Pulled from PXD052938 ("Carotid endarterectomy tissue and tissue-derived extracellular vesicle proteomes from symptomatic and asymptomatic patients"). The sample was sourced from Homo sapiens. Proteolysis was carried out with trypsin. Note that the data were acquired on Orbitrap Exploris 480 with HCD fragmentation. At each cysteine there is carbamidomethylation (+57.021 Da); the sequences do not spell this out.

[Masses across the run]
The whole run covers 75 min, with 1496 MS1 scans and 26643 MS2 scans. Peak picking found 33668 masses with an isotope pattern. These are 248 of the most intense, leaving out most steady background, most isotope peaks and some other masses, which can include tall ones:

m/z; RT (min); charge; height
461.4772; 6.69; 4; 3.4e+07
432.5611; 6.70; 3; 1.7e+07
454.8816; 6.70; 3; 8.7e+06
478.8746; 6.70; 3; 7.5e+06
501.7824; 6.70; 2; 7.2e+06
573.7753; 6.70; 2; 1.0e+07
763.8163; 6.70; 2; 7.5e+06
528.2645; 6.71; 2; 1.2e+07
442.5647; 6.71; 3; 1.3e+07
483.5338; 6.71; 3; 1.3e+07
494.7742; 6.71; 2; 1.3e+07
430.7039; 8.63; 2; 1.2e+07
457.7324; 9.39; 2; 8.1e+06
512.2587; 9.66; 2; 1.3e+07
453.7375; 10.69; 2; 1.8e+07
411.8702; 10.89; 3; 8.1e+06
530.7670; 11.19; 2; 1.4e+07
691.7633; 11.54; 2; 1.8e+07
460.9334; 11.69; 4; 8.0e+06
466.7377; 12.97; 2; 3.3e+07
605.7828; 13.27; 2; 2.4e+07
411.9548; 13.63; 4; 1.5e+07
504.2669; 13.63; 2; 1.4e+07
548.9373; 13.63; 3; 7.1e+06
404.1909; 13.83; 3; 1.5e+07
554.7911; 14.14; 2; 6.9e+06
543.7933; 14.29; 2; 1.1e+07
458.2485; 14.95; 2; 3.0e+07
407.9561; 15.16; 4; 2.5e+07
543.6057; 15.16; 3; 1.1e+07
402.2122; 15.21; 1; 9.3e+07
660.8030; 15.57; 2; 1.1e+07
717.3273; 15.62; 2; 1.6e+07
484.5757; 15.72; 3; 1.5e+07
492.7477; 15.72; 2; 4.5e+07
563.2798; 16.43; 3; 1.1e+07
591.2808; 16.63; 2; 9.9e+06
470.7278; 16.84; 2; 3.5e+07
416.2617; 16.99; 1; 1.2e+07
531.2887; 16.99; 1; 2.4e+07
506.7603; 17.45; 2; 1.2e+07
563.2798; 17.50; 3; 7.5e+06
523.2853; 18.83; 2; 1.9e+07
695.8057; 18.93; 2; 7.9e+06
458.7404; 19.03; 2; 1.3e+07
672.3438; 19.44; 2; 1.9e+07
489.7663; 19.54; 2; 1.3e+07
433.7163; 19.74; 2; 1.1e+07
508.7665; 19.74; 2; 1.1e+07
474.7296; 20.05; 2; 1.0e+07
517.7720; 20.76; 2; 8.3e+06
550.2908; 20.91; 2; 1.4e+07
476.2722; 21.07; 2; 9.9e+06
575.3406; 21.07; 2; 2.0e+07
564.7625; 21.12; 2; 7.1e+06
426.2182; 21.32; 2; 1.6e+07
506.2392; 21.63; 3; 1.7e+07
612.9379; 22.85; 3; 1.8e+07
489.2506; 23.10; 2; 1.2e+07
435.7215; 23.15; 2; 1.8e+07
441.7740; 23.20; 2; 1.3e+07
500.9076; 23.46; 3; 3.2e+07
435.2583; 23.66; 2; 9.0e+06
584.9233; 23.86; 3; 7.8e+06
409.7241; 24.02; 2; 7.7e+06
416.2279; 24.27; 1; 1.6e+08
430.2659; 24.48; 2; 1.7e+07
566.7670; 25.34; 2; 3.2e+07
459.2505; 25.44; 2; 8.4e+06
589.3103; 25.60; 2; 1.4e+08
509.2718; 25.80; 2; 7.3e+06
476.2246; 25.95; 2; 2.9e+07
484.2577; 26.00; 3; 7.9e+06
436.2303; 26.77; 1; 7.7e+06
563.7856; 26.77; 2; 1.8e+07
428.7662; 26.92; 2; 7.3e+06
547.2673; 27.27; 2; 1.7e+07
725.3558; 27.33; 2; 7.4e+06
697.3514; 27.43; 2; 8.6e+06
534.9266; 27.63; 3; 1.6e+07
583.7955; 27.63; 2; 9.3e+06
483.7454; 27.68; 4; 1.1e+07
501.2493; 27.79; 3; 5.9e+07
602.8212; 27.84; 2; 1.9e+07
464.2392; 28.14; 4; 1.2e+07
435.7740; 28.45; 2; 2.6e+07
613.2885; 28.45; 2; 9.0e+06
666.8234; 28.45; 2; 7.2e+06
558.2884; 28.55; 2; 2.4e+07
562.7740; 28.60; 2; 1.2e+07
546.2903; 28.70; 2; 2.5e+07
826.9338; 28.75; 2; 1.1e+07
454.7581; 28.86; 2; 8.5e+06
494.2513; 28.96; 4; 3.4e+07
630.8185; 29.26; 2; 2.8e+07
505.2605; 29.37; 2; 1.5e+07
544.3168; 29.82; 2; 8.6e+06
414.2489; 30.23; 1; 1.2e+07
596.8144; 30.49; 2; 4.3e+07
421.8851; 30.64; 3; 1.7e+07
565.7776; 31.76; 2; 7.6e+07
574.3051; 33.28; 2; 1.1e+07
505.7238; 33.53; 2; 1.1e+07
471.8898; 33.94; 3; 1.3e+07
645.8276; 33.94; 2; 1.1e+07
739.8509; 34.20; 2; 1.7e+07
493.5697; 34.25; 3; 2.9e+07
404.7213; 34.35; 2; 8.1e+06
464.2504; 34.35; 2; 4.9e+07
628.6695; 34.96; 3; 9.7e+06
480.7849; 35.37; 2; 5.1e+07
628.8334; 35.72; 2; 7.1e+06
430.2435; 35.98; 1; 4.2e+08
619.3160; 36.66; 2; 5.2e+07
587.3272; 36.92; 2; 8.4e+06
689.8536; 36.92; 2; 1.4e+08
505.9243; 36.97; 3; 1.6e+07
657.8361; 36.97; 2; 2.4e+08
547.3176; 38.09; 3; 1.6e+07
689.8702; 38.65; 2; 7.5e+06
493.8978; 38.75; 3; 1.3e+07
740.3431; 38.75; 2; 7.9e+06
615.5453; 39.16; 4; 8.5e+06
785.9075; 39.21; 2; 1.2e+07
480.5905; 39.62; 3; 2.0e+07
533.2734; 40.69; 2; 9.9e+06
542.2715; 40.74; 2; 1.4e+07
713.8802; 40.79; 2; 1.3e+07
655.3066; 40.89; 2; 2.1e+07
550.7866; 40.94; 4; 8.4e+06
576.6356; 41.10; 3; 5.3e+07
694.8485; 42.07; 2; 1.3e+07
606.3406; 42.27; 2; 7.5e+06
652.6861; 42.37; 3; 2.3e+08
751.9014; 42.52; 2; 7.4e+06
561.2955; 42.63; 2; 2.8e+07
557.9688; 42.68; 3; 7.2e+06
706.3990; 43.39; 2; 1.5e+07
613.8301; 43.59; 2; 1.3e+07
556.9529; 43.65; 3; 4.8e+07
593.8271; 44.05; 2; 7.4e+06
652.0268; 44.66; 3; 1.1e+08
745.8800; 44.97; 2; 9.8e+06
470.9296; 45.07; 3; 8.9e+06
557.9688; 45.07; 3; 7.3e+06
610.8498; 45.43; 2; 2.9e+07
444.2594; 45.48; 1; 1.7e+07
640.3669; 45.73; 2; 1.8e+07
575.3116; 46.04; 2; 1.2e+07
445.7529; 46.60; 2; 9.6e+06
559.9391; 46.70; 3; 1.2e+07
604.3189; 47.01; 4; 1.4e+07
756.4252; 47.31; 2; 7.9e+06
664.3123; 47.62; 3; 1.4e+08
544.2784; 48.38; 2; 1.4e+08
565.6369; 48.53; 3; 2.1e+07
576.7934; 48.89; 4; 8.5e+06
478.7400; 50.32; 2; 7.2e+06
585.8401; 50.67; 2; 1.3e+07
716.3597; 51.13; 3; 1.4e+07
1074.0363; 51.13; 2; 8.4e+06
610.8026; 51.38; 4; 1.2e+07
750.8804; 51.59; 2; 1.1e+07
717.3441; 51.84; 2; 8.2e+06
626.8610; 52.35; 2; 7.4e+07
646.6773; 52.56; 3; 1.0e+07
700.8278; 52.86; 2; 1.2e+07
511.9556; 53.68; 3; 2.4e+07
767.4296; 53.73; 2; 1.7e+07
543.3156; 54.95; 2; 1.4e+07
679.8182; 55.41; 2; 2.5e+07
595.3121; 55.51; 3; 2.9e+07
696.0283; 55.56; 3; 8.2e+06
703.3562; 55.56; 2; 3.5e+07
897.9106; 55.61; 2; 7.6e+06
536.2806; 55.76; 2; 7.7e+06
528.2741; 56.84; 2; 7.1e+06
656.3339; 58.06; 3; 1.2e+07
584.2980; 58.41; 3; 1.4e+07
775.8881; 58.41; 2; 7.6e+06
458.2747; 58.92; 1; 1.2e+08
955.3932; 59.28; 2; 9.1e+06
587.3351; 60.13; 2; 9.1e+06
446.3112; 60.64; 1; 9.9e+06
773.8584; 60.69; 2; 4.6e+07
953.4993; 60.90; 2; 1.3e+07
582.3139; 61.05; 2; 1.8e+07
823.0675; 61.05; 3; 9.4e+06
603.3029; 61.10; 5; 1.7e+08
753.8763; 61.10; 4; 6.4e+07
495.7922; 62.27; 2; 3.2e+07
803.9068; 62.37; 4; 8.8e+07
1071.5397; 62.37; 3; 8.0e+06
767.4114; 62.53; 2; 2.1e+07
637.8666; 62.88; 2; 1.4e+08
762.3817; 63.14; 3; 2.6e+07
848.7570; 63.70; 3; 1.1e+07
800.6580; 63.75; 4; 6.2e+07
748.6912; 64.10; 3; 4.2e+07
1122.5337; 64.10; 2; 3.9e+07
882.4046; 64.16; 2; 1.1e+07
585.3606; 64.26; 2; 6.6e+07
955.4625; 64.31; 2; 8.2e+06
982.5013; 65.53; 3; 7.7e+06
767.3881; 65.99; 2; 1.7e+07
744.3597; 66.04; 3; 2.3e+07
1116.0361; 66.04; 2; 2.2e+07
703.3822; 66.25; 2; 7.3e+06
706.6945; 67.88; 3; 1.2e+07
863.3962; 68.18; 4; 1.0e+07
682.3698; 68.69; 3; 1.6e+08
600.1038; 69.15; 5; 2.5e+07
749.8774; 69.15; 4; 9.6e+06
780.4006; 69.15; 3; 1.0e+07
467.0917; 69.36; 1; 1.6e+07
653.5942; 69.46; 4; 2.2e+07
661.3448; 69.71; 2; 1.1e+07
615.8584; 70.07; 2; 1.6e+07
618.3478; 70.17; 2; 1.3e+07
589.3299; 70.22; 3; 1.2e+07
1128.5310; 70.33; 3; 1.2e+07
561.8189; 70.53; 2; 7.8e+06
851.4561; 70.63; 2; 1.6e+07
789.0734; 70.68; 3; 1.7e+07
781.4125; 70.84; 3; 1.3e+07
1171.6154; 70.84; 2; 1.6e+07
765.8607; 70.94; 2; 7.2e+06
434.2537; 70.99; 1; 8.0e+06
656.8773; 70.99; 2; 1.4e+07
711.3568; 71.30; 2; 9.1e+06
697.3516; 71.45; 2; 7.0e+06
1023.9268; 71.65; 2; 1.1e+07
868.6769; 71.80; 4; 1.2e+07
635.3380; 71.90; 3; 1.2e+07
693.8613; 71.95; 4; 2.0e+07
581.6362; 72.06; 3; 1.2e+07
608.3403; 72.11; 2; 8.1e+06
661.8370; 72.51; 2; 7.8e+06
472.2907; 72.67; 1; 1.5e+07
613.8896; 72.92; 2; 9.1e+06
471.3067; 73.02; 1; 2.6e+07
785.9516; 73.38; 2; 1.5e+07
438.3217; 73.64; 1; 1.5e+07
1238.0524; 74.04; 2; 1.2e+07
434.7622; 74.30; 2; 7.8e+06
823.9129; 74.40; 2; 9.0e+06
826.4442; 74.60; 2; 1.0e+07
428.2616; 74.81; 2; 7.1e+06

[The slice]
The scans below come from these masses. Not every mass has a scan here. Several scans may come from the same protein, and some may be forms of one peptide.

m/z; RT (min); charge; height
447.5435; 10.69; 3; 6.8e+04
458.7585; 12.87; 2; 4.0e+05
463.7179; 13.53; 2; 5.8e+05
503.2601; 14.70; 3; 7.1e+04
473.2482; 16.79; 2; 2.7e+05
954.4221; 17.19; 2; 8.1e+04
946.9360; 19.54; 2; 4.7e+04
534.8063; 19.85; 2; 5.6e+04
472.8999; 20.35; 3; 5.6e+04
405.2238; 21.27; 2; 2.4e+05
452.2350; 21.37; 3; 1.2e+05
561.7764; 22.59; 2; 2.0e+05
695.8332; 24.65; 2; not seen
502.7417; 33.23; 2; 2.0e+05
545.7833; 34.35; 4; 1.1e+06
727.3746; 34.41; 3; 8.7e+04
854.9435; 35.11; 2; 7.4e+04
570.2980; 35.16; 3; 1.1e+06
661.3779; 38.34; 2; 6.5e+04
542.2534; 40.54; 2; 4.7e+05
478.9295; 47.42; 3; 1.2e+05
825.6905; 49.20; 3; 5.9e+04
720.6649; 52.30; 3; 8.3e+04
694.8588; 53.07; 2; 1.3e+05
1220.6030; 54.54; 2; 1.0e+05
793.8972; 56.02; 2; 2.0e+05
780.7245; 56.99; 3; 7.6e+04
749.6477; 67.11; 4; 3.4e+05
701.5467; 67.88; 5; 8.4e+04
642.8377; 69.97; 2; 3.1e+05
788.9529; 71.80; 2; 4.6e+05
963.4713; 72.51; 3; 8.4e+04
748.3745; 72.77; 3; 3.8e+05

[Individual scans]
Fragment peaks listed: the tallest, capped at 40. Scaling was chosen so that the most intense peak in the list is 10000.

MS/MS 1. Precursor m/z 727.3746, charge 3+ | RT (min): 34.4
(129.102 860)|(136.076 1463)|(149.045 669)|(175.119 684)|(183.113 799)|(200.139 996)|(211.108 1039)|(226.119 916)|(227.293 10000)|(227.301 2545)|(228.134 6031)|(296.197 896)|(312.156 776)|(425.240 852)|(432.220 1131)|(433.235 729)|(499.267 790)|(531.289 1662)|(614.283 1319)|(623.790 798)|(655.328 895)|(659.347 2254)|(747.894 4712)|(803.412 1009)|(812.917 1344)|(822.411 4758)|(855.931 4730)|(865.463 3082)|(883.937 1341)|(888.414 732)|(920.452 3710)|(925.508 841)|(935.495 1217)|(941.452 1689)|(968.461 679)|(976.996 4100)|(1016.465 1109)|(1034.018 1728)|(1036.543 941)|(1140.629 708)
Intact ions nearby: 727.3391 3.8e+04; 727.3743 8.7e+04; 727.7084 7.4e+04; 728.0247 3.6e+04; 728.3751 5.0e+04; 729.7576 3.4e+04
Sequences that fit:
- INLESEPQEFKPIGTAHNR (high, 99%)
Protein: Isoform 2 of PDZ and LIM domain protein 3 (PDLIM3, Q53GG5-2) (or a close relative)
Assignments:
b2: 228.134
y15^2: 855.931
y13^2: 747.894
y17^2: 976.996
y16^2: 920.452
y8: 865.463
y18^2: 1034.018
b2-NH3: 211.108
y14-H2O^2: 803.412
a2: 200.139
PQ internal: 226.119
y6: 655.328
y8^2: 433.235
y10: 1140.629
y1: 175.119

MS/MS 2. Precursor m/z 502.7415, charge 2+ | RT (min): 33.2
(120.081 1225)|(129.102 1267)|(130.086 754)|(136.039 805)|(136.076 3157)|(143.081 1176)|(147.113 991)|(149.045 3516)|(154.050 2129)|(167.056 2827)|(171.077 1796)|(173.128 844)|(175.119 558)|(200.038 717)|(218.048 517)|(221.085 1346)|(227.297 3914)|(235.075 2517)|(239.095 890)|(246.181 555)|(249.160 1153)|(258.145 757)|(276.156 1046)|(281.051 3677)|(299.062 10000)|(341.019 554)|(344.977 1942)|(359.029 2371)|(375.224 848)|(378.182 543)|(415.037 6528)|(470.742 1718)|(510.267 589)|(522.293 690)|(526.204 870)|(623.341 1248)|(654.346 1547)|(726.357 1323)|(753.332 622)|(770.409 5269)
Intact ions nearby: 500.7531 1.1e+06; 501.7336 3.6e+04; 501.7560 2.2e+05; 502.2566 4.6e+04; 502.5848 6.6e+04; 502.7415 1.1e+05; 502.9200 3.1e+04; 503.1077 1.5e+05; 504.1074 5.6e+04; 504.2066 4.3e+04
Sequences that fit:
- SM(ox)FTFVEK (high, 99%)
Protein: Synaptopodin (SYNPO, Q8N3V7)
Assignments:
y6: 770.409
b2: 235.075
b2-CH4SO: 171.077
p-CH4SO^2: 470.742
y1-H2O: 129.102
y5: 623.341
immonium F: 120.081
y2: 276.156
y1: 147.113
y3: 375.224
y2-H2O: 258.145
y1-NH3: 130.086
y4: 522.293

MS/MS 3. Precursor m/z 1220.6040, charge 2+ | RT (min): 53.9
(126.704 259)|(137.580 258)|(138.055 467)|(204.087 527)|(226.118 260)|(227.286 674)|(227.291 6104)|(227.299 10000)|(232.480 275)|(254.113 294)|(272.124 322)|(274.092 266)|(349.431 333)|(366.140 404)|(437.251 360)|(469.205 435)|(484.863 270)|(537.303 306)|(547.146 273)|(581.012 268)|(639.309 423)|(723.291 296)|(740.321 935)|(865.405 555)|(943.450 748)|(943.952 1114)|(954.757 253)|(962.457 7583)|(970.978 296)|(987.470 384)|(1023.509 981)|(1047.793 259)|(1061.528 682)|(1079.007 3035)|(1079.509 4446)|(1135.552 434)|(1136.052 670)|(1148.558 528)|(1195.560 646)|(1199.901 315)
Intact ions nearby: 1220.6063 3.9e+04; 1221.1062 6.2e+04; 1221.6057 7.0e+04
Sequences that fit:
- GLIPSSPQNEPTASVPPESDVYR (fairly high, 90%)
Protein: Isoform 2 of PDZ and LIM domain protein 3 (PDLIM3, Q53GG5-2)
Assignments:
y8: 962.457
y20^2 M+1: 1079.509
y20^2: 1079.007
y17^2 M+1: 943.952
b10: 1023.509
y17^2: 943.450
y9: 1061.528
y21^2 M+1: 1136.052
y7: 865.405
y10: 1148.558
PQNE internal: 469.205
y21^2: 1135.552
y5: 639.309
y3: 437.251
PSS internal: 272.124
b6-H2O: 537.303
PSS-H2O internal: 254.113

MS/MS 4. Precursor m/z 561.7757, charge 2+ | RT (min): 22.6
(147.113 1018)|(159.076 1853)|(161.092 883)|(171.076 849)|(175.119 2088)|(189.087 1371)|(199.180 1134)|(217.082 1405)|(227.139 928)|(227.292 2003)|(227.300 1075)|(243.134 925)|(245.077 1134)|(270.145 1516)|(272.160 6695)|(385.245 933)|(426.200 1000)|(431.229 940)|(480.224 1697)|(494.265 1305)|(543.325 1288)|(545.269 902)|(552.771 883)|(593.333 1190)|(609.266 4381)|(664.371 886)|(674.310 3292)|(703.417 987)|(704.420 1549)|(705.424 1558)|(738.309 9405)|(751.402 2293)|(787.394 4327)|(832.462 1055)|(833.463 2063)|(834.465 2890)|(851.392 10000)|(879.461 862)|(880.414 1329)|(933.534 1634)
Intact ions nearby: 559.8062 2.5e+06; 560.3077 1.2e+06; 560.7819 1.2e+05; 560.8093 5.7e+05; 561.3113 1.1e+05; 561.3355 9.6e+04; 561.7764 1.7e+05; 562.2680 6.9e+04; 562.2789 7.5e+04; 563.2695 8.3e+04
Sequences that fit:
- TGILEESM(ox)AR (high, 99%)
Protein: Synaptopodin (SYNPO, Q8N3V7)
Assignments:
y7: 851.392
y6: 738.309
b3: 272.160
y5: 609.266
y7-CH4SO: 787.394
y6-CH4SO: 674.310
y1: 175.119
b2: 159.076
y4: 480.224
ES internal: 217.082
ES-CO internal: 189.087
y7^2: 426.200
b4: 385.245
LE internal: 243.134
y5-CH4SO: 545.269
p-H2O^2: 552.771

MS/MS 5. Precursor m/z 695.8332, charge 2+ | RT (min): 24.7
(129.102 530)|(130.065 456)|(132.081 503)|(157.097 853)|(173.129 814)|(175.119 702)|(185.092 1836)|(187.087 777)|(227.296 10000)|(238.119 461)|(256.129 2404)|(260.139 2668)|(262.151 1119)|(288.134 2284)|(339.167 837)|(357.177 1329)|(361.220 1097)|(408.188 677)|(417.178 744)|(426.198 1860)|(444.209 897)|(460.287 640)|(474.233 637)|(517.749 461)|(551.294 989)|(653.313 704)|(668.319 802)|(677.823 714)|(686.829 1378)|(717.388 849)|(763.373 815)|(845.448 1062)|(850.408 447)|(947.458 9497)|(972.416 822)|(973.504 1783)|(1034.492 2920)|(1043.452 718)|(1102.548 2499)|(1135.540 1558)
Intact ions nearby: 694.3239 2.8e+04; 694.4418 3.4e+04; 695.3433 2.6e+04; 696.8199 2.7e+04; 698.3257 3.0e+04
Sequences that fit:
- SPATSPSPDSAAFR (high, 99%)
Protein: Tensin-1 (TNS1, Q9HBL0)
Assignments:
y9: 947.458
y10: 1034.492
b3: 256.129
b5-H2O: 426.198
b2: 185.092
y11: 1135.540
p-H2O^2: 686.829
b4: 357.177
y5: 551.294
b5: 444.209
a2: 157.097
b4-H2O: 339.167
y7: 763.373
y1: 175.119
y9^2: 474.233
b3-H2O: 238.119
y10^2: 517.749
y8: 850.408

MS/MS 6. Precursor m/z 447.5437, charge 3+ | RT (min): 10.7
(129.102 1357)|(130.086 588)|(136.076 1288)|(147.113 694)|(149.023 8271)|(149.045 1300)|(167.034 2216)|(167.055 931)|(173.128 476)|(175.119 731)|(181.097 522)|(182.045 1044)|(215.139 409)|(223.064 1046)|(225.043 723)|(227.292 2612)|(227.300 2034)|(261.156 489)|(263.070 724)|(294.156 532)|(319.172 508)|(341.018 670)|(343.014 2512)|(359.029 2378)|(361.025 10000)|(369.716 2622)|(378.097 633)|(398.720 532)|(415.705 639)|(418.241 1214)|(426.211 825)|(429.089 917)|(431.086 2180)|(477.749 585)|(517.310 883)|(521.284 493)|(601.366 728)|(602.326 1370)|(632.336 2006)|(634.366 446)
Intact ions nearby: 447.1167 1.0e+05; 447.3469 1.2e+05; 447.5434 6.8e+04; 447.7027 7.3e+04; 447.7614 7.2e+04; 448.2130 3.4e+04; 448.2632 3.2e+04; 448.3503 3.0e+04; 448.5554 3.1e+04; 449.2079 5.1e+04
Sequences that fit:
- (pyro)-QGAM(ox)YHTQHLR (low, 50%)
Protein: Tensin-1 (TNS1, Q9HBL0), if the peptide is right
Assignments:
immonium Y: 136.076
p-CH4SO^3: 426.211
y1: 175.119
y7^2: 477.749
y5-NH3^2: 319.172

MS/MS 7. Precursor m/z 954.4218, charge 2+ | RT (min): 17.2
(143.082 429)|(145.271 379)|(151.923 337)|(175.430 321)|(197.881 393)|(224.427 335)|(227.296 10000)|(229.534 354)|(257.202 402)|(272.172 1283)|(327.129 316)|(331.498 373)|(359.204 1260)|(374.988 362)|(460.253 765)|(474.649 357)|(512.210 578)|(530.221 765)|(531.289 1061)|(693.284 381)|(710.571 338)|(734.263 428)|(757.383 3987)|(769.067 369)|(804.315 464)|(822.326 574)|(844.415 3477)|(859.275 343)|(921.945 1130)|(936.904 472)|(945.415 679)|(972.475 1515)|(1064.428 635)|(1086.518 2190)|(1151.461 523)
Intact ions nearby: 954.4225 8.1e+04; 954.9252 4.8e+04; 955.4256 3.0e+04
Sequences that fit:
- AASDGQYENQSPEATSPR (high, 99%)
Protein: Tensin-1 (TNS1, Q9HBL0)
Assignments:
y7: 757.383
y8: 844.415
y10: 1086.518
y9: 972.475
y2: 272.172
y3: 359.204
y5: 531.289
b6: 530.221
y4: 460.253
p-H2O^2: 945.415
b10: 1064.428
b6-H2O: 512.210
b8: 822.326
b11: 1151.461
b8-H2O: 804.315
b2: 143.082
b7: 693.284
b4-H2O: 327.129

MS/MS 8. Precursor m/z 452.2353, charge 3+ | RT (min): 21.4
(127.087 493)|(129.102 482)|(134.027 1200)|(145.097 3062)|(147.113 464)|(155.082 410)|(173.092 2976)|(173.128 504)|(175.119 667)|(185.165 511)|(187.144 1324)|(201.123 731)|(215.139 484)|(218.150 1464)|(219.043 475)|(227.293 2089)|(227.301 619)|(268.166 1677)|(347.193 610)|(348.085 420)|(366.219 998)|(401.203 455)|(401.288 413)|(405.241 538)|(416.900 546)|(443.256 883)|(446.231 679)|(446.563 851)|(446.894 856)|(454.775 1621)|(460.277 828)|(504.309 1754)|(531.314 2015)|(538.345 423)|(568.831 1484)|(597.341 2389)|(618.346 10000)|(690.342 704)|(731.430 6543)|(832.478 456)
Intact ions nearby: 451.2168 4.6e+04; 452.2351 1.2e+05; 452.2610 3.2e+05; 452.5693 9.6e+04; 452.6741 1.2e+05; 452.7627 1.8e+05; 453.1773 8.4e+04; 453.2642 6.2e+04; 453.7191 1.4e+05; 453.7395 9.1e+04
Sequences that fit: none found
Part of the spectrum fits: ATISALEAK, 2+, precursor 452.26. Ions: y1 147.113, b2 173.092, y2 218.150, y3 347.193, y4 460.277, y5 531.314, y6 618.346, y7 731.430, y8 832.478

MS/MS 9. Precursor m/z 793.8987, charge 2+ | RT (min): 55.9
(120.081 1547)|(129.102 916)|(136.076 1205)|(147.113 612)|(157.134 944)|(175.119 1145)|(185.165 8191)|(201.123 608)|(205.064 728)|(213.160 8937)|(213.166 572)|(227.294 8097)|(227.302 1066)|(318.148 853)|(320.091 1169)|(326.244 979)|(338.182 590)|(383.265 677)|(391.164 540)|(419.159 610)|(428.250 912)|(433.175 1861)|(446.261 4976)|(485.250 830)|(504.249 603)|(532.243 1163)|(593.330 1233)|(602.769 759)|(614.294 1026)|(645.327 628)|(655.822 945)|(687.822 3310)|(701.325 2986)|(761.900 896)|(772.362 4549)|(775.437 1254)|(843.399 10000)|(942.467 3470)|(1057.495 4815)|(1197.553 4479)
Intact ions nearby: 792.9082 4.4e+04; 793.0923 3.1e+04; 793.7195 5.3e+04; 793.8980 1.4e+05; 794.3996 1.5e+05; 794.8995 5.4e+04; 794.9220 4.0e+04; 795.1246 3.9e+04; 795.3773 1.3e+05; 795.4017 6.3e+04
Sequences that fit:
- IVIGM(ox)DVAASEFYR (high, 99%)
Protein: Gamma-enolase (ENO2, P09104)
Assignments:
y7: 843.399
b2: 213.160
a2: 185.165
y9: 1057.495
y6: 772.362
y11-CH4SO: 1197.553
y8: 942.467
y12^2: 687.822
y5: 701.325
IGM(ox)D internal: 433.175
immonium F: 120.081
immonium Y: 136.076
GM(ox)D internal: 320.091
y1: 175.119
y4: 614.294
b3: 326.244
y12-CH4SO^2: 655.822
p-CH4SO^2: 761.900
IGM(ox) internal: 318.148
y3: 485.250
y10^2: 602.769
GM(ox) internal: 205.064
b4: 383.265
b6: 645.327
GM(ox)DV internal: 419.159
y2: 338.182

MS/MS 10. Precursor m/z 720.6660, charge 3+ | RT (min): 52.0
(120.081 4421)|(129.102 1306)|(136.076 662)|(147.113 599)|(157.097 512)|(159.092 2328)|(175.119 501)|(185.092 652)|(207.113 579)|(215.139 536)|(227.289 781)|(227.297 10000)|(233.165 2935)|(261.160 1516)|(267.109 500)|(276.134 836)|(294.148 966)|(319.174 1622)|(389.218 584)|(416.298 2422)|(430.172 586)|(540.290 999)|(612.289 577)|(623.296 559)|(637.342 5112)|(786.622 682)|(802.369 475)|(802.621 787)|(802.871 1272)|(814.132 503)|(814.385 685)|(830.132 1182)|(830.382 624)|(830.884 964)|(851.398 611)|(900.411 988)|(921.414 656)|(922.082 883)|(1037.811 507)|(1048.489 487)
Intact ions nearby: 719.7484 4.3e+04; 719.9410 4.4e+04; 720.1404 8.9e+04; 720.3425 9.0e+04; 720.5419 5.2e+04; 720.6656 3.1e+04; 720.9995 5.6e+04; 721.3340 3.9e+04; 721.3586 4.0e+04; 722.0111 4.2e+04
Sequences that fit:
- YLQGM(ox)LEAGEGGDWPGPGGPR (low, 60%)
Protein: PDZ and LIM domain protein 4 (PDLIM4, P50479), if the peptide is right
Assignments:
y7: 637.342
immonium W: 159.092
y7^2: 319.174
y6: 540.290
immonium Y: 136.076
y9-NH3: 921.414
b7: 851.398
y1: 175.119

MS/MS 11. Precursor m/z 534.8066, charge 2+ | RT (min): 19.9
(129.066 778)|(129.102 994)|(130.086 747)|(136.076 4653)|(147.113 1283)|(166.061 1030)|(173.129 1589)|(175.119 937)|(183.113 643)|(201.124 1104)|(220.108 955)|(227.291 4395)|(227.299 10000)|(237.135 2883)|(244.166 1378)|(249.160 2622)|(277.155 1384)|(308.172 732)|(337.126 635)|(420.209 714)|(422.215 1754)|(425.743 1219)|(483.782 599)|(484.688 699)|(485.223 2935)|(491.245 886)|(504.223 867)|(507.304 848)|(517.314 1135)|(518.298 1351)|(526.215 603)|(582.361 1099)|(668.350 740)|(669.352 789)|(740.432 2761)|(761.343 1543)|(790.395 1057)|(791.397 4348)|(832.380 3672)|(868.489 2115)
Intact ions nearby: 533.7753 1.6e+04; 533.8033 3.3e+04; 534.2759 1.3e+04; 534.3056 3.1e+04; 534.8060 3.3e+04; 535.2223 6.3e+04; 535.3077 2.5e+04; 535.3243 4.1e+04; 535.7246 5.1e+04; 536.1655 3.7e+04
Sequences that fit:
- VTQGTPQLPK (high, 99%)
Protein: Synaptopodin (SYNPO, Q8N3V7)
Assignments:
y7: 740.432
y8: 868.489
a2: 173.129
y2: 244.166
y1: 147.113
y8-H2O^2: 425.743
b2: 201.124
y5: 582.361
y1-H2O: 129.102
y1-NH3: 130.086
b2-H2O: 183.113
Likely also present: YLAEVASGEK, 2+, precursor 533.77. Ions: b2 277.155, y4 420.209, y5 491.245, y8 790.395, b8 791.397

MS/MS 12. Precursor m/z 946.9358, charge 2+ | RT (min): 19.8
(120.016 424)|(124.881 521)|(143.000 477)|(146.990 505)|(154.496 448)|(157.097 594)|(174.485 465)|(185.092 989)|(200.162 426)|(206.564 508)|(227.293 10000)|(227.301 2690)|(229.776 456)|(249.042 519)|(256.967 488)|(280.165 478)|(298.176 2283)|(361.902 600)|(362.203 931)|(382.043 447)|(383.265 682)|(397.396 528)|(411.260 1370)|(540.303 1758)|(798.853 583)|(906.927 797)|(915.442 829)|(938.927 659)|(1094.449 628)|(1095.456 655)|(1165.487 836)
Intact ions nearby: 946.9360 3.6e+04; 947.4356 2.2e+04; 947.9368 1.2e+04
Sequences that fit:
- SPLIESTANM(ox)DNNQSQK (fairly high, 90%)
Protein: Protein phosphatase 1 regulatory subunit 12A (PPP1R12A, O14974)
Assignments:
b3: 298.176
b5: 540.303
b4: 411.260
b2: 185.092
y3: 362.203
y10: 1165.487
a4: 383.265
y9 M+1: 1095.456
y9: 1094.449
a2: 157.097
b3-H2O: 280.165

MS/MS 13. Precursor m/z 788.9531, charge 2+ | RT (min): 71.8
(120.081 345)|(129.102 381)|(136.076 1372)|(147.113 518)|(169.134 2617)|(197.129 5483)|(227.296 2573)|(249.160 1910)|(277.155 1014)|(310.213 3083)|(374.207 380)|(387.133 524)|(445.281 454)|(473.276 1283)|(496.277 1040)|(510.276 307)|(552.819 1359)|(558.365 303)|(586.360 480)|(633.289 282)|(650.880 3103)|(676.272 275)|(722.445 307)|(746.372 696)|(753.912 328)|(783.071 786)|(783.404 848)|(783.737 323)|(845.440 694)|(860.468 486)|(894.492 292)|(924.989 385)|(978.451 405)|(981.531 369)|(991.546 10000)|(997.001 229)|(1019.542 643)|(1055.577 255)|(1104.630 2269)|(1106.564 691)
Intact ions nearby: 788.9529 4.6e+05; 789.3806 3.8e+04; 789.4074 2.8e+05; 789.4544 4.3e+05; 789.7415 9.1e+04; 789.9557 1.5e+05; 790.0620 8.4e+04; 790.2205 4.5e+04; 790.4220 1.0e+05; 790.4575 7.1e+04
Sequences that fit: no confident match

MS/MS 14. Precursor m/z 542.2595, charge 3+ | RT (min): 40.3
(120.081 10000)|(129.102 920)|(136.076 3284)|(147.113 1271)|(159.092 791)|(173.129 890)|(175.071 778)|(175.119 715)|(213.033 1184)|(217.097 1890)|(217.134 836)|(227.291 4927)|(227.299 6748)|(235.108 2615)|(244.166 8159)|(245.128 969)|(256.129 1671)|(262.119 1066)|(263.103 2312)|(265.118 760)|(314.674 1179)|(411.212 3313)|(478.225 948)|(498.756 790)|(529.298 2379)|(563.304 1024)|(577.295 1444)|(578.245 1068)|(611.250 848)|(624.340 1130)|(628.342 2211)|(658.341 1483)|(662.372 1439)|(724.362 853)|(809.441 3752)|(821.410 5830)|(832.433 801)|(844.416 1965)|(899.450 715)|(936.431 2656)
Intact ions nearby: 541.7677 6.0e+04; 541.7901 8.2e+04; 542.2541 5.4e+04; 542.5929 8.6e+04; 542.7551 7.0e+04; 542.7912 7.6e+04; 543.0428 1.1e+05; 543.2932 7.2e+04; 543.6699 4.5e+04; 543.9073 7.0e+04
Sequences that fit:
- QSFTM(ox)VADTPENLR (fairly high, 90%)
Protein: LIM and SH3 domain protein 1 (LASP1, Q14847)
Assignments:
immonium F: 120.081
y5: 628.342
y7: 844.416
y5^2: 314.674
b5: 611.250
y9-H2O^2: 498.756
y1: 175.119
Likely also present: FDYEGLDPK, 2+, precursor 542.25. Ions: y1 147.113, y2 244.166, b2 263.103, y5 529.298, y6 658.341, y7 821.410, y8 936.431

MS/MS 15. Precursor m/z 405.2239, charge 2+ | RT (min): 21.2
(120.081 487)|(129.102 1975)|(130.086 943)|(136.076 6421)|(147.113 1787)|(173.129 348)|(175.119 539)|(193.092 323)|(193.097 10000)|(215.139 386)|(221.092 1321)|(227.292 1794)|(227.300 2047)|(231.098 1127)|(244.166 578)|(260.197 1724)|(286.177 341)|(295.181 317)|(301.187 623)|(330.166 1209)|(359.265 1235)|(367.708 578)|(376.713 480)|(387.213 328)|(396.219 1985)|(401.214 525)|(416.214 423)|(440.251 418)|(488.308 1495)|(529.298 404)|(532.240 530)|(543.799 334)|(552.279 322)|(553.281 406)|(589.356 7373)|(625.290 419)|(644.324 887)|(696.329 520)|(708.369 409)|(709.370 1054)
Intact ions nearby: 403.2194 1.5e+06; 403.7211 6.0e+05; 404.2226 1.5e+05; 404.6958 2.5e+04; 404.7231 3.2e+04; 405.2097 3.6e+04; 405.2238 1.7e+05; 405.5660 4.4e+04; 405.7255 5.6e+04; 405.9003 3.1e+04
Sequences that fit:
- GYTEVLK (high, 99%)
Protein: Protein phosphatase 1 regulatory subunit 12A (PPP1R12A, O14974)
Assignments:
a2: 193.097
y5: 589.356
immonium Y: 136.076
p-H2O^2: 396.219
y1-H2O: 129.102
y1: 147.113
y2: 260.197
y4: 488.308
b2: 221.092
y3: 359.265
TEV internal: 330.166
TE internal: 231.098
y1-NH3: 130.086
y6-H2O^2: 367.708
b5-H2O: 532.240
y6^2: 376.713
y5-H2O^2: 286.177
y5^2: 295.181

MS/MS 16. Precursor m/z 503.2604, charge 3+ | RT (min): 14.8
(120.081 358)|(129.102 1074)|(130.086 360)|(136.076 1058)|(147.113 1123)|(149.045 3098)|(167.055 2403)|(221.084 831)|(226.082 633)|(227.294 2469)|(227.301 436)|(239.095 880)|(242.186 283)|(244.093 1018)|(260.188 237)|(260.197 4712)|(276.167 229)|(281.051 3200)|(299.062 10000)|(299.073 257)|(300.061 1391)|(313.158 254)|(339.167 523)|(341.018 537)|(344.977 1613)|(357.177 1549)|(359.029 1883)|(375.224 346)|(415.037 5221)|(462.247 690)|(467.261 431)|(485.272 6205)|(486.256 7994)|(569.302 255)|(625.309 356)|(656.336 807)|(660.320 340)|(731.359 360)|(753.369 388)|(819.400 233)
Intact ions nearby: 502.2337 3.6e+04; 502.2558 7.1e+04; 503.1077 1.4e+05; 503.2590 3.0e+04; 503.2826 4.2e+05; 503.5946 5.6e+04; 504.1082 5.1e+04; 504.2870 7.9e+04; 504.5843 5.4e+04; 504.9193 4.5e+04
Sequences that fit:
- HPAGVYQVSGLHN(deam)K (medium, 80%)
Protein: Tensin-1 (TNS1, Q9HBL0), if the peptide is right
Assignments:
y1: 147.113
y1-H2O: 129.102
immonium Y: 136.076
y6: 656.336
b5: 462.247
b7: 753.369
y1-NH3: 130.086
b6: 625.309
y5: 569.302
b6^2: 313.158

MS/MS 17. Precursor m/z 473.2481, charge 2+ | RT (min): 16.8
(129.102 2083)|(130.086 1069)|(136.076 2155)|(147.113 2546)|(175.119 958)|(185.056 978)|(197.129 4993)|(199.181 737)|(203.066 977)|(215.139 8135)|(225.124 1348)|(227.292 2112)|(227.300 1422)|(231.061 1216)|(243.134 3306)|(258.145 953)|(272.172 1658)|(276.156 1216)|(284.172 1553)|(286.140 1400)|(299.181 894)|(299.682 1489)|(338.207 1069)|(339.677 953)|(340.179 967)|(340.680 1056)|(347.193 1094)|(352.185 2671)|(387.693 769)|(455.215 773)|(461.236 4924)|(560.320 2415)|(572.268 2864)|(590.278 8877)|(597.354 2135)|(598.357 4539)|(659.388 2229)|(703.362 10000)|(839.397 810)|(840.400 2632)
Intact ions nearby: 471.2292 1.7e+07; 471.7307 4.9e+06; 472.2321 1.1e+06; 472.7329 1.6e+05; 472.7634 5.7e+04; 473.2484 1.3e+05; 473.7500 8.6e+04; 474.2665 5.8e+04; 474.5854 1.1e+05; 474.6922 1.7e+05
Sequences that fit:
- ELLENAEK (high, 98%)
Protein: Glypican-4 (GPC4, O75487) (or a close relative)
Assignments:
y6: 703.362
y5: 590.278
a2: 215.139
y4: 461.236
b2: 243.134
y5-H2O: 572.268
y6^2: 352.185
y1: 147.113
y1-H2O: 129.102
b2-H2O: 225.124
y2: 276.156
y3: 347.193
y1-NH3: 130.086
b3-H2O: 338.207
y2-H2O: 258.145

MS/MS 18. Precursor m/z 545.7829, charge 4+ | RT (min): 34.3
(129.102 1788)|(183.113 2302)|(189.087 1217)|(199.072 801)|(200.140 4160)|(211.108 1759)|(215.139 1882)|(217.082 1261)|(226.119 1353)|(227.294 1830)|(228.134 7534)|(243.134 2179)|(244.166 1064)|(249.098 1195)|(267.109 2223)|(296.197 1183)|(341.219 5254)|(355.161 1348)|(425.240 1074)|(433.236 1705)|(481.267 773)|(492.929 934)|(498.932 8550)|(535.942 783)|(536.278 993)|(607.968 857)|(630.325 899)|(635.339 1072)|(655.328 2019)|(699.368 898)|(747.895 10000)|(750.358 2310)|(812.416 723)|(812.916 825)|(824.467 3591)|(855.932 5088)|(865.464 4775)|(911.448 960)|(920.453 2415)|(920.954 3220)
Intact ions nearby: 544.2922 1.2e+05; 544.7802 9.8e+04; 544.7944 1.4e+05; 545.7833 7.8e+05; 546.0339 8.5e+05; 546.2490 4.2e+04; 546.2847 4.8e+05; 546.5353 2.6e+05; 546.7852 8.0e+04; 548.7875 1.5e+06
The same neutral mass as scan 1, at another charge and at about the same time. The peaks in common include that scan's b2, y6, y8, y8^2, y13^2, y15^2 and y16^2.
Sequences that fit:
- INLESEPQEFKPIGTAHNR (high, 99%)
Protein: Isoform 2 of PDZ and LIM domain protein 3 (PDLIM3, Q53GG5-2) (or a close relative)
Assignments:
y13^2: 747.895
y13^3: 498.932
b2: 228.134
b3: 341.219
y15^2: 855.932
y8: 865.464
a2: 200.140
y16^2 M+1: 920.954
y16^2: 920.453
LE internal: 243.134
y6: 655.328
LE-CO internal: 215.139
b2-NH3: 211.108
y8^2: 433.236
PQ internal: 226.119
EPQ internal: 355.161
ES internal: 217.082
ES-CO internal: 189.087
y11^2: 635.339
b8: 911.448
PQEFK internal: 630.325
y12^2: 699.368
y14^2 M+1: 812.916
ES-H2O internal: 199.072
y14^2: 812.416

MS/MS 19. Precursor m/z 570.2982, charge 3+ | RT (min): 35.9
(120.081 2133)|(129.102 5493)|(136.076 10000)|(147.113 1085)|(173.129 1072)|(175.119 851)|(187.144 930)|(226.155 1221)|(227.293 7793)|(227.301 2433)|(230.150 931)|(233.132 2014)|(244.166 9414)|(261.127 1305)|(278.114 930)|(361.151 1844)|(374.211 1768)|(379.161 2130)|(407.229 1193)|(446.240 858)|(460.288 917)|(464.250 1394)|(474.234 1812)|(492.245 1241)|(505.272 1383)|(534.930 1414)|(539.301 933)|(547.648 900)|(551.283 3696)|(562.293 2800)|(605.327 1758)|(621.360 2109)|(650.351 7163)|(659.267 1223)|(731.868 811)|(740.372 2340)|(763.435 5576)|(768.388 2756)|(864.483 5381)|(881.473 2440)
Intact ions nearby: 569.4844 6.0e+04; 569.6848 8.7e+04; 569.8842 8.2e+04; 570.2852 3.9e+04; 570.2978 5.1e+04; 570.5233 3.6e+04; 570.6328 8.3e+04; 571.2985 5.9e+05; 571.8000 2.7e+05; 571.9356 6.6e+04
Sequences that fit:
- TKPPEGYDTVTLYPK (fairly high, 90%)
Protein: Isoform 2 of PDZ and LIM domain protein 3 (PDLIM3, Q53GG5-2) (or a close relative)
Assignments:
immonium Y: 136.076
y2: 244.166
y1-H2O: 129.102
y13^2: 740.372
y5: 621.360
PPEGYD internal: 659.267
y2-H2O: 226.155
y3: 407.229
y1: 147.113
b2: 230.150

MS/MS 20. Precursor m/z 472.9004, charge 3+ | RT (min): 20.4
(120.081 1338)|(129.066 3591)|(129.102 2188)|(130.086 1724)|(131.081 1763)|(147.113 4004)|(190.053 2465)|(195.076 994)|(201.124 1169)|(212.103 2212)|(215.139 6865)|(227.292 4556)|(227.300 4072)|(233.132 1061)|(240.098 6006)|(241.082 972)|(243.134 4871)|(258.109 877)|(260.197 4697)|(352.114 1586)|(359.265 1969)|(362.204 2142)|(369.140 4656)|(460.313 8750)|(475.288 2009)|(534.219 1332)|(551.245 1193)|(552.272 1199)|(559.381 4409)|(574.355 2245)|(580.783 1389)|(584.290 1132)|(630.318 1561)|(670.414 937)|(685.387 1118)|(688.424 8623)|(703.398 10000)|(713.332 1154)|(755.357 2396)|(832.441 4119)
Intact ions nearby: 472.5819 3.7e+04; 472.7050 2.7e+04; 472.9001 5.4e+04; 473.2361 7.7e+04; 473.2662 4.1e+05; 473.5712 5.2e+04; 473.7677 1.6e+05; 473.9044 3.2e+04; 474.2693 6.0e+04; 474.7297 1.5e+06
Sequences that fit:
- VNEFTLESHGQR (low, 60%)
Protein: Synaptopodin (SYNPO, Q8N3V7), if the peptide is right
Assignments:
immonium F: 120.081
y6: 713.332
y5: 584.290
Likely also present: LEEVLTNK, 2+, precursor 473.27. Ions: y1 147.113, b2 243.134, y3 362.204, y4 475.288, y5 574.355, y6 703.398, y7 832.441

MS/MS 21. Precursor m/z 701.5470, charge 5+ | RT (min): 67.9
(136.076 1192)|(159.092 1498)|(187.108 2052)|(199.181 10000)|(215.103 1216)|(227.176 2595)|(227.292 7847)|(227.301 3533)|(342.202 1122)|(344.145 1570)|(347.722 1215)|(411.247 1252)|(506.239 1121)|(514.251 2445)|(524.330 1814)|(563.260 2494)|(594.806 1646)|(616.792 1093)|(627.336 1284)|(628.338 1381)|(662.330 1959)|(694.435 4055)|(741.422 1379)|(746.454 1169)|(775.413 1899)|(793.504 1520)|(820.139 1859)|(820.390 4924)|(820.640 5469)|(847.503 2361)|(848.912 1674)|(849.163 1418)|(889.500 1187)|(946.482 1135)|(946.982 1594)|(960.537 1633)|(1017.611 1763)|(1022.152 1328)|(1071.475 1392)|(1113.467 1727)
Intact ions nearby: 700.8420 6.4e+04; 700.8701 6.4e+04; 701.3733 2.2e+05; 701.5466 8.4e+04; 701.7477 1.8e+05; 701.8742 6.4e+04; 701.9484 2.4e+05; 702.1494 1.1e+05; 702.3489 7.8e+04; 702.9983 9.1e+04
Sequences that fit:
- IIDVVQDHYVDWEQDM(ox)ERYPYVGILHVR (fairly high, 90%)
Protein: LEM domain-containing protein 2 (LEMD2, Q8NC56)
Assignments:
a2: 199.181
y6: 694.435
b2: 227.176
y4: 524.330
y15^2 M+1: 946.982
y7: 793.504
immonium W: 159.092
y3: 411.247
y6^2: 347.722
immonium Y: 136.076
y15^2: 946.482
b3: 342.202

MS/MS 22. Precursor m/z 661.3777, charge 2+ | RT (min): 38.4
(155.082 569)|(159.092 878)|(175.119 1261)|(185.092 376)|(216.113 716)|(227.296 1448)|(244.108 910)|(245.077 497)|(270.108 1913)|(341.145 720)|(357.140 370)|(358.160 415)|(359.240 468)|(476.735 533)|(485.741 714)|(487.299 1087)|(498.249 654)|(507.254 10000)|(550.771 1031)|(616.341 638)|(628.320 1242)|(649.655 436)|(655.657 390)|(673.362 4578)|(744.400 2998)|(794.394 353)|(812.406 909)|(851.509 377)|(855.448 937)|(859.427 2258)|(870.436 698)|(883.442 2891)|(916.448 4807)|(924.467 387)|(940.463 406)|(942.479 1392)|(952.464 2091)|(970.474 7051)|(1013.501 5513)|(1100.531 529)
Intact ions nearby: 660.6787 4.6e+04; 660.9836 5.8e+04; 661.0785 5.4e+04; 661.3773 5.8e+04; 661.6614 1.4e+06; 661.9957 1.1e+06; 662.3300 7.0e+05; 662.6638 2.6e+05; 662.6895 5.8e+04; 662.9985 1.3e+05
Sequences that fit:
- DEILLLHQAAAK (fairly high, 90%)
Protein: Sarcolemmal membrane-associated protein (SLMAP, Q14BN4)
Assignments:
b2: 245.077
b3: 358.160
y8: 851.509
Likely also present: GWLRDPSASPGDAGEQAIR, 3+, precursor 661.66. Ions: y1 175.119, b2 244.108, y3 359.240, y4 487.299, y5 616.341, b5 628.320, y6 673.362, y7 744.400, b7 812.406, y8 859.427, b8 883.442, y9 916.448, b9 970.474, y10 1013.501, y11 1100.531

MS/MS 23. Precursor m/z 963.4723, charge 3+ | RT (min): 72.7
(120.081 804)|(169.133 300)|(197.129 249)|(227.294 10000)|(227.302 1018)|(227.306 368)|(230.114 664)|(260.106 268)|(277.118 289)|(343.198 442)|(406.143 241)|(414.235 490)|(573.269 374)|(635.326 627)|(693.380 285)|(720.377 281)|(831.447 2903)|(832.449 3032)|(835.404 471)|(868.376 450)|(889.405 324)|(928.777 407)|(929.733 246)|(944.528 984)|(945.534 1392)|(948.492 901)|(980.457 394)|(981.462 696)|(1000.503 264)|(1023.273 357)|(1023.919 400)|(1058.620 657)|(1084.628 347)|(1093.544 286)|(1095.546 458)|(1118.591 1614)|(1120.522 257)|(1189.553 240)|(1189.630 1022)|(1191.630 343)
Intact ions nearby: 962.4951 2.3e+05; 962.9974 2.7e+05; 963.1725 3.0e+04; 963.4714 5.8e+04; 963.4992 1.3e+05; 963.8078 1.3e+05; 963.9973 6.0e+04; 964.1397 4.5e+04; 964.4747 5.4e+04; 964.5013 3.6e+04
Sequences that fit:
- TQLASWSDPTEETGPVAGILDTETLEK (fairly high, 90%)
Protein: Plectin (PLEC, Q15149)
Assignments:
y10: 1118.591
y11: 1189.630
y8: 948.492
b2: 230.114
b4: 414.235
y7: 835.404
b3: 343.198
b8: 889.405
y13^2: 693.380
y6: 720.377
y19^2: 1000.503
Likely also present: LAM(ox)QEFMILPVGAANFR, 2+, precursor 962.50. Ions: y6 635.326, y8 831.447, y9 944.528, b8 980.457, b9 1093.544

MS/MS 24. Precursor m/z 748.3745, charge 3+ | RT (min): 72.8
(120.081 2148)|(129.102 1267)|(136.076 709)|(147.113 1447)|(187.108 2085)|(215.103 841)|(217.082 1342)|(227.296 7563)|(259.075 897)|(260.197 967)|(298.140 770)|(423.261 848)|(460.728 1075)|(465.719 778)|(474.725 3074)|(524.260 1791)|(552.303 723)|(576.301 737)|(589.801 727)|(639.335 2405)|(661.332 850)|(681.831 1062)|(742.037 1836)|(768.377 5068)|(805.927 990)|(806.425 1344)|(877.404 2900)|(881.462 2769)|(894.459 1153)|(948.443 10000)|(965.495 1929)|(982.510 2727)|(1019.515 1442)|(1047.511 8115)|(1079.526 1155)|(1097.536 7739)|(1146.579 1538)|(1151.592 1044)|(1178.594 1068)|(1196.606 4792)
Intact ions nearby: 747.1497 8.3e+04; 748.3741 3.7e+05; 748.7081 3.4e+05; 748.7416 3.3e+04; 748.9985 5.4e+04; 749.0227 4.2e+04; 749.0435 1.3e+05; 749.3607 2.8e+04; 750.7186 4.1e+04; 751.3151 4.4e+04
Sequences that fit:
- EFREVSEAVVDTLESEYLK (high, 99%)
Protein: Basement membrane-specific heparan sulfate proteoglycan core protein (HSPG2, P98160)
Assignments:
b8: 948.443
b9: 1047.511
y9: 1097.536
y6: 768.377
y10: 1196.606
b8^2: 474.725
b7: 877.404
y7: 881.462
y8: 982.510
y5: 639.335
immonium F: 120.081
VS internal: 187.108
b9^2: 524.260
b10: 1146.579
y1: 147.113
a9: 1019.515
SE internal: 217.082
y1-H2O: 129.102
y9-H2O: 1079.526
y10-H2O: 1178.594
b12^2: 681.831
y2: 260.197
b5: 661.332
y3: 423.261
VD internal: 215.103
b8-H2O^2: 465.719
y10-H2O^2: 589.801
y4: 552.303
immonium Y: 136.076

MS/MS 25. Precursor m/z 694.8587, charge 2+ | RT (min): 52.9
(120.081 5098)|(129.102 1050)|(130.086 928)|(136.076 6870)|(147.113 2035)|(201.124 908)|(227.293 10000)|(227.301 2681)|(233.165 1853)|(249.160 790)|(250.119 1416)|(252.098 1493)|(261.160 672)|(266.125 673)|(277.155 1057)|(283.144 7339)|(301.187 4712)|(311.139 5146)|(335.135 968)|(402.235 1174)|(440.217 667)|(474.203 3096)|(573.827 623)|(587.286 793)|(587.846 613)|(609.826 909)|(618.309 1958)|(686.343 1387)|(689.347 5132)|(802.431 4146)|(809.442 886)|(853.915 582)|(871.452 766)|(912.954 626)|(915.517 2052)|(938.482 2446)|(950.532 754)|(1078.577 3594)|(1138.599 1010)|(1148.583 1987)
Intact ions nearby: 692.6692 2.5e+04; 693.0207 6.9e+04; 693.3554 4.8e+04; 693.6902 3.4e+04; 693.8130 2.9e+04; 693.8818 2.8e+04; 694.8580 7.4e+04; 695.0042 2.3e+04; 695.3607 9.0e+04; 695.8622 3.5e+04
Sequences that fit:
- FYYLIASETPGK (high, 99%)
Protein: Kallistatin (SERPINA4, P29622)
Assignments:
a2: 283.144
immonium Y: 136.076
b2: 311.139
y7: 689.347
immonium F: 120.081
y3: 301.187
y8: 802.431
y10: 1078.577
b3: 474.203
y9: 915.517
y1: 147.113
y6: 618.309
p-NH3^2: 686.343
y4: 402.235
YL internal: 277.155
y1-H2O: 129.102
y1-NH3: 130.086
b4: 587.286
YL-CO internal: 249.160
YYL internal: 440.217

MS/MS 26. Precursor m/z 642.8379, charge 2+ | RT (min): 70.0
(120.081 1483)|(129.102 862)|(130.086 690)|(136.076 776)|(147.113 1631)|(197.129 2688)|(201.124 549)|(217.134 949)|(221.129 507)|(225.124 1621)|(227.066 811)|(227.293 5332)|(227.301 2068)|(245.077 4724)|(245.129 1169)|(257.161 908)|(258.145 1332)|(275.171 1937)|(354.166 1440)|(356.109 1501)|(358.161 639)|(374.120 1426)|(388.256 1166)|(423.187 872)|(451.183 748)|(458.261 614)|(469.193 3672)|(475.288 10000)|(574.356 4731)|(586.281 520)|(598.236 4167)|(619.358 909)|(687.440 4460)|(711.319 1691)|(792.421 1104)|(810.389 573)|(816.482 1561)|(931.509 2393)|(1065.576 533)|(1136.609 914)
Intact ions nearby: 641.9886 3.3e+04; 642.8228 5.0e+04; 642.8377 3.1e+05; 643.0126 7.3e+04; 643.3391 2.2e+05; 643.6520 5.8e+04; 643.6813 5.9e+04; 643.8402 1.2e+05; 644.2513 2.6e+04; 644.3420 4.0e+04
Sequences that fit:
- (pyro)-QLEDELVSLQK (high, 99%)
Protein: Tropomyosin alpha-1 chain (TPM1, P09493)
Assignments:
y4: 475.288
y5: 574.356
ED internal: 245.077
y6: 687.440
b5: 598.236
b4: 469.193
a2: 197.129
y8: 931.509
y2: 275.171
b6: 711.319
y1: 147.113
b2: 225.124
y7: 816.482
EDE-H2O internal: 356.109
b3: 354.166
EDE internal: 374.120
y2-NH3: 258.145
y3: 388.256
y2-H2O: 257.161
y1-H2O: 129.102
ED-H2O internal: 227.066
b4-H2O: 451.183
y1-NH3: 130.086
LED internal: 358.161
y4-NH3: 458.261
b7: 810.389
SL internal: 201.124

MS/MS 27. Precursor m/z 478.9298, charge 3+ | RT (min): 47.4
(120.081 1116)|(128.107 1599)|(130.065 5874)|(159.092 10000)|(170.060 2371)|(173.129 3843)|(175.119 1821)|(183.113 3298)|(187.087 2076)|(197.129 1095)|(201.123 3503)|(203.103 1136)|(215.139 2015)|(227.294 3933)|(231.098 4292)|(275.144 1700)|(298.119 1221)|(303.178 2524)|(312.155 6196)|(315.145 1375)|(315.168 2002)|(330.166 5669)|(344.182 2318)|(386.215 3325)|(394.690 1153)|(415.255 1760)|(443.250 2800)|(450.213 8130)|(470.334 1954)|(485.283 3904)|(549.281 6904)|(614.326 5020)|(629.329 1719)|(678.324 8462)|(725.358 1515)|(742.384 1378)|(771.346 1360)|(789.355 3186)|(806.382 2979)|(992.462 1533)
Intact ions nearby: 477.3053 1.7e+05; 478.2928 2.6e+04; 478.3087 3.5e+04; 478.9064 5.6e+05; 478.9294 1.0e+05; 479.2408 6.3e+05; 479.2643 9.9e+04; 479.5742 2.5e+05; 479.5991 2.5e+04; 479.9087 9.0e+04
Sequences that fit:
- VEHWGLDQPLLK (low, 60%)
- SLITRFEREQR (very low, 5%)
More than one sequence is compatible with the scan.
Protein: HLA class II histocompatibility antigen, DP alpha 1 chain (HLA-DPA1, P20036), if the peptide is right
Assignments for the first candidate:
immonium W: 159.092
a2: 201.123
y4: 470.334
Likely also present: VTEIWQEVM(ox)QR, 3+, precursor 478.91. Ions: y1 175.119, y2 303.178, b3 330.166, b4 443.250, y3 450.213, y4 549.281, b5 629.329, y5 678.324, y6 806.382, y7 992.462

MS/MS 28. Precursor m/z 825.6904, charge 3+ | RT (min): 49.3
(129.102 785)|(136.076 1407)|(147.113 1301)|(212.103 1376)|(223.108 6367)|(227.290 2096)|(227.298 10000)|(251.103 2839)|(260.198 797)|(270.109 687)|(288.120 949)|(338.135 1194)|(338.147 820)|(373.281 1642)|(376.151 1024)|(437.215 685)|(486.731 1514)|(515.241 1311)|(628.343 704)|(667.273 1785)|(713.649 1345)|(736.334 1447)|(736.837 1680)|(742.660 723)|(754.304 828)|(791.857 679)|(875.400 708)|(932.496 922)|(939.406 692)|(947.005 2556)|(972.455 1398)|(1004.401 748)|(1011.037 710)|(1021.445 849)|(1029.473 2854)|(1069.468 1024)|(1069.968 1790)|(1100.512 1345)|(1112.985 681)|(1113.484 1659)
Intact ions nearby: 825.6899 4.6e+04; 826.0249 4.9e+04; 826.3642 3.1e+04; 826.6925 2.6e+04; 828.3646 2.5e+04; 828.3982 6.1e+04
Sequences that fit: no reliable match

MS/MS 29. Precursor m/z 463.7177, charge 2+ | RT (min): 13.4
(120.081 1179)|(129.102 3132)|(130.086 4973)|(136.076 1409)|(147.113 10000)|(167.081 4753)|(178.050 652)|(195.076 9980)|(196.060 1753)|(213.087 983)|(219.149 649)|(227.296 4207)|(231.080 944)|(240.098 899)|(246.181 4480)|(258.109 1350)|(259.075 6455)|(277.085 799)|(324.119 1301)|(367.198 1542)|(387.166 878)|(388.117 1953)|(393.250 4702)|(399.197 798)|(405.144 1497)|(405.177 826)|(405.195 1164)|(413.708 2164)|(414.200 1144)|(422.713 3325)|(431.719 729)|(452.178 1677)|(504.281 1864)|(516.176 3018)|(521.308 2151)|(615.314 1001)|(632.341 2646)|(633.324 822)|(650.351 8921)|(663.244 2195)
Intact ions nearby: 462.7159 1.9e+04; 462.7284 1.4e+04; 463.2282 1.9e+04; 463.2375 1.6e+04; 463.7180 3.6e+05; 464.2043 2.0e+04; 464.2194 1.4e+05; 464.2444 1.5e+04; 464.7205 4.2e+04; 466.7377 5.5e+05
Sequences that fit:
- EM(ox)EQFVK (high, 99%)
Protein: Testin (TES, Q9UGI8)
Assignments:
y1: 147.113
y5: 650.351
b2-H2O: 259.075
y1-NH3: 130.086
y3: 393.250
y2: 246.181
y1-H2O: 129.102
b4-H2O: 516.176
y5-H2O: 632.341
b5-H2O: 663.244
y4: 521.308
b3-H2O: 388.117
y4-NH3: 504.281
y6-CH4SO^2: 367.198
M(ox)EQ internal: 405.144
EQ internal: 258.109
immonium F: 120.081
b2-CH4SO: 213.087
EQ-H2O internal: 240.098
EQF-H2O internal: 387.166
EQF internal: 405.177
y5-NH3: 633.324
b2: 277.085
y6^2: 399.197
p-CH4SO^2: 431.719

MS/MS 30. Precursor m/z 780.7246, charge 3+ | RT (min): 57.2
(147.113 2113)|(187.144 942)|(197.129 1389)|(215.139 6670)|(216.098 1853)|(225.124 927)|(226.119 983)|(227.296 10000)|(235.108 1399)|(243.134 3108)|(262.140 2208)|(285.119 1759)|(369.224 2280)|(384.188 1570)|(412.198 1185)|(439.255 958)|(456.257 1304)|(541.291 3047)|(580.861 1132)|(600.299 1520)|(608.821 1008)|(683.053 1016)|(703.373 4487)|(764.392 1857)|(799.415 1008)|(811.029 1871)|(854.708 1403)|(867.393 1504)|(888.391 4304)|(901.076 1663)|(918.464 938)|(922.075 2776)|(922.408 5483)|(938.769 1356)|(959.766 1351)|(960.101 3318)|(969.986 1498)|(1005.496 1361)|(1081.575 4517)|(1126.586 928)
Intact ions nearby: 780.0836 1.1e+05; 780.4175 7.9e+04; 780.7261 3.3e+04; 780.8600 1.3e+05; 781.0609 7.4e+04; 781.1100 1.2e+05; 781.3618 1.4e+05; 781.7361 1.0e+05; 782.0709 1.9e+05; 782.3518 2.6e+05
Sequences that fit:
- SQSVPGAWPGASPLSSQPLSGSSR (fairly high, 90%)
Protein: Tensin-1 (TNS1, Q9HBL0)
Assignments:
y7: 703.373
y16^2: 764.392
b2: 216.098
b3-H2O: 285.119
b4-H2O: 384.188
y20^2: 969.986
y10: 1005.496
y9: 918.464

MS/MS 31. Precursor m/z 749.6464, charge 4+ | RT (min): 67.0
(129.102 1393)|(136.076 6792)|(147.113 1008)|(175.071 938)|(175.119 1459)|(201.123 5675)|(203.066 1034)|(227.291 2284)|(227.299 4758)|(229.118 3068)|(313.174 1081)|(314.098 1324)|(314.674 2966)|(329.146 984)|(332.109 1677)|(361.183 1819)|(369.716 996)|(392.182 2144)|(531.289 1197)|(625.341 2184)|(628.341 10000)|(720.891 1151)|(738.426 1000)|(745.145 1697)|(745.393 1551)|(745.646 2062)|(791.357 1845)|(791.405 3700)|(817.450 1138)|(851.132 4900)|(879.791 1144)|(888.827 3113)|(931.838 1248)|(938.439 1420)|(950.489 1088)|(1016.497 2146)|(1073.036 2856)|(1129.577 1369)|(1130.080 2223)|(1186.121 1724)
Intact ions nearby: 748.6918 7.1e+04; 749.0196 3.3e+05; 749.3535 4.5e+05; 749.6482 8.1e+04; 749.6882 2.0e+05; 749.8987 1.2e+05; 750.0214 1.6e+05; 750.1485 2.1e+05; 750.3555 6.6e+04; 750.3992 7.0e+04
Sequences that fit:
- DSEITSTRDELLSARDEILLLHQAAAK (fairly high, 90%)
Protein: Sarcolemmal membrane-associated protein (SLMAP, Q14BN4)
Assignments:
y2-NH3: 201.123
y23^3: 851.132
y24^3: 888.827
b19^2: 1073.036
b20^2 M+1: 1130.080
y6: 625.341
b18^2: 1016.497
p-NH3^4 M+1: 745.646
b21^2: 1186.121
p-H2O^4: 745.145
b3: 332.109
p-NH3^4: 745.393
y1-H2O: 129.102
b20^2: 1129.577
b3-H2O: 314.098
y25^3: 931.838
y26^4: 720.891
y22^3: 817.450
b26^3: 950.489
y6^2: 313.174
b2: 203.066
y1: 147.113
y7: 738.426
y7^2: 369.716
a2: 175.071

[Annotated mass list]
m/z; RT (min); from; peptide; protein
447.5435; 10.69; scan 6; (pyro)-QGAM(ox)YHTQHLR (uncertain); TNS1, if the peptide is right
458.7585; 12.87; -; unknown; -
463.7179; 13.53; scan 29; EM(ox)EQFVK; TES
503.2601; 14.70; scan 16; HPAGVYQVSGLHN(deam)K (uncertain); TNS1, if the peptide is right
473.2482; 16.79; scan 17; ELLENAEK; GPC4 (or a close relative)
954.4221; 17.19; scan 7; AASDGQYENQSPEATSPR; TNS1
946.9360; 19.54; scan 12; SPLIESTANM(ox)DNNQSQK; PPP1R12A
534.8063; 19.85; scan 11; VTQGTPQLPK; SYNPO
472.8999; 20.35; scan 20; VNEFTLESHGQR (uncertain); SYNPO, if the peptide is right
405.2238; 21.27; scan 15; GYTEVLK; PPP1R12A
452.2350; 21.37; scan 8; unknown; -
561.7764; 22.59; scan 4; TGILEESM(ox)AR; SYNPO
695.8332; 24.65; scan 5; SPATSPSPDSAAFR; TNS1
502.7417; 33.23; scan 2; SM(ox)FTFVEK; SYNPO
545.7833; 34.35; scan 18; INLESEPQEFKPIGTAHNR; PDLIM3 (or a close relative)
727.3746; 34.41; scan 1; INLESEPQEFKPIGTAHNR; PDLIM3 (or a close relative)
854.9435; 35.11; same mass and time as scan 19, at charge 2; TKPPEGYDTVTLYPK; PDLIM3 (or a close relative)
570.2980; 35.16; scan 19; TKPPEGYDTVTLYPK; PDLIM3 (or a close relative)
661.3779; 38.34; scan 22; DEILLLHQAAAK; SLMAP
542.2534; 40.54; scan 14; QSFTM(ox)VADTPENLR; LASP1
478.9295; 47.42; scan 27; VEHWGLDQPLLK (uncertain); HLA-DPA1, if the peptide is right
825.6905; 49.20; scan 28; unknown; -
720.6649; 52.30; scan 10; YLQGM(ox)LEAGEGGDWPGPGGPR (uncertain); PDLIM4, if the peptide is right
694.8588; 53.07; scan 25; FYYLIASETPGK; SERPINA4
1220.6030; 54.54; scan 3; GLIPSSPQNEPTASVPPESDVYR; PDLIM3
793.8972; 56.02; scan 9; IVIGM(ox)DVAASEFYR; ENO2
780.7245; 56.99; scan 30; SQSVPGAWPGASPLSSQPLSGSSR; TNS1
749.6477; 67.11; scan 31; DSEITSTRDELLSARDEILLLHQAAAK; SLMAP
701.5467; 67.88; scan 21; IIDVVQDHYVDWEQDM(ox)ERYPYVGILHVR; LEMD2
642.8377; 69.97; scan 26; (pyro)-QLEDELVSLQK; TPM1
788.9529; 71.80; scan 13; unknown; -
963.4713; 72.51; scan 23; TQLASWSDPTEETGPVAGILDTETLEK; PLEC
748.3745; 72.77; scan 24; EFREVSEAVVDTLESEYLK; HSPG2

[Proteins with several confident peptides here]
- Scans 1, 3, 18 and 19: 3 peptides of Isoform 2 of PDZ and LIM domain protein 3 (PDLIM3, Q53GG5-2). These scans cover residues 103-121, 165-187 and 301-315 of its 316 residues. 2 of the peptides could also come from a close relative.
- Scans 2, 4 and 11: 3 peptides of Synaptopodin (SYNPO, Q8N3V7). These scans cover residues 72-81, 608-617 and 623-630 of its 929 residues. Scan 20 may belong here too.
- Scans 5, 7 and 30: 3 peptides of Tensin-1 (TNS1, Q9HBL0). These scans cover residues 856-879, 1022-1039 and 1469-1482 of its 1839 residues. Scans 6 and 16 may belong here too.
- Scans 12 and 15: 2 peptides of Protein phosphatase 1 regulatory subunit 12A (PPP1R12A, O14974). These scans cover residues 210-216 and 299-315 of its 1030 residues.
- Scans 22 and 31: 2 peptides of Sarcolemmal membrane-associated protein (SLMAP, Q14BN4). These scans cover residues 567-593 of its 828 residues.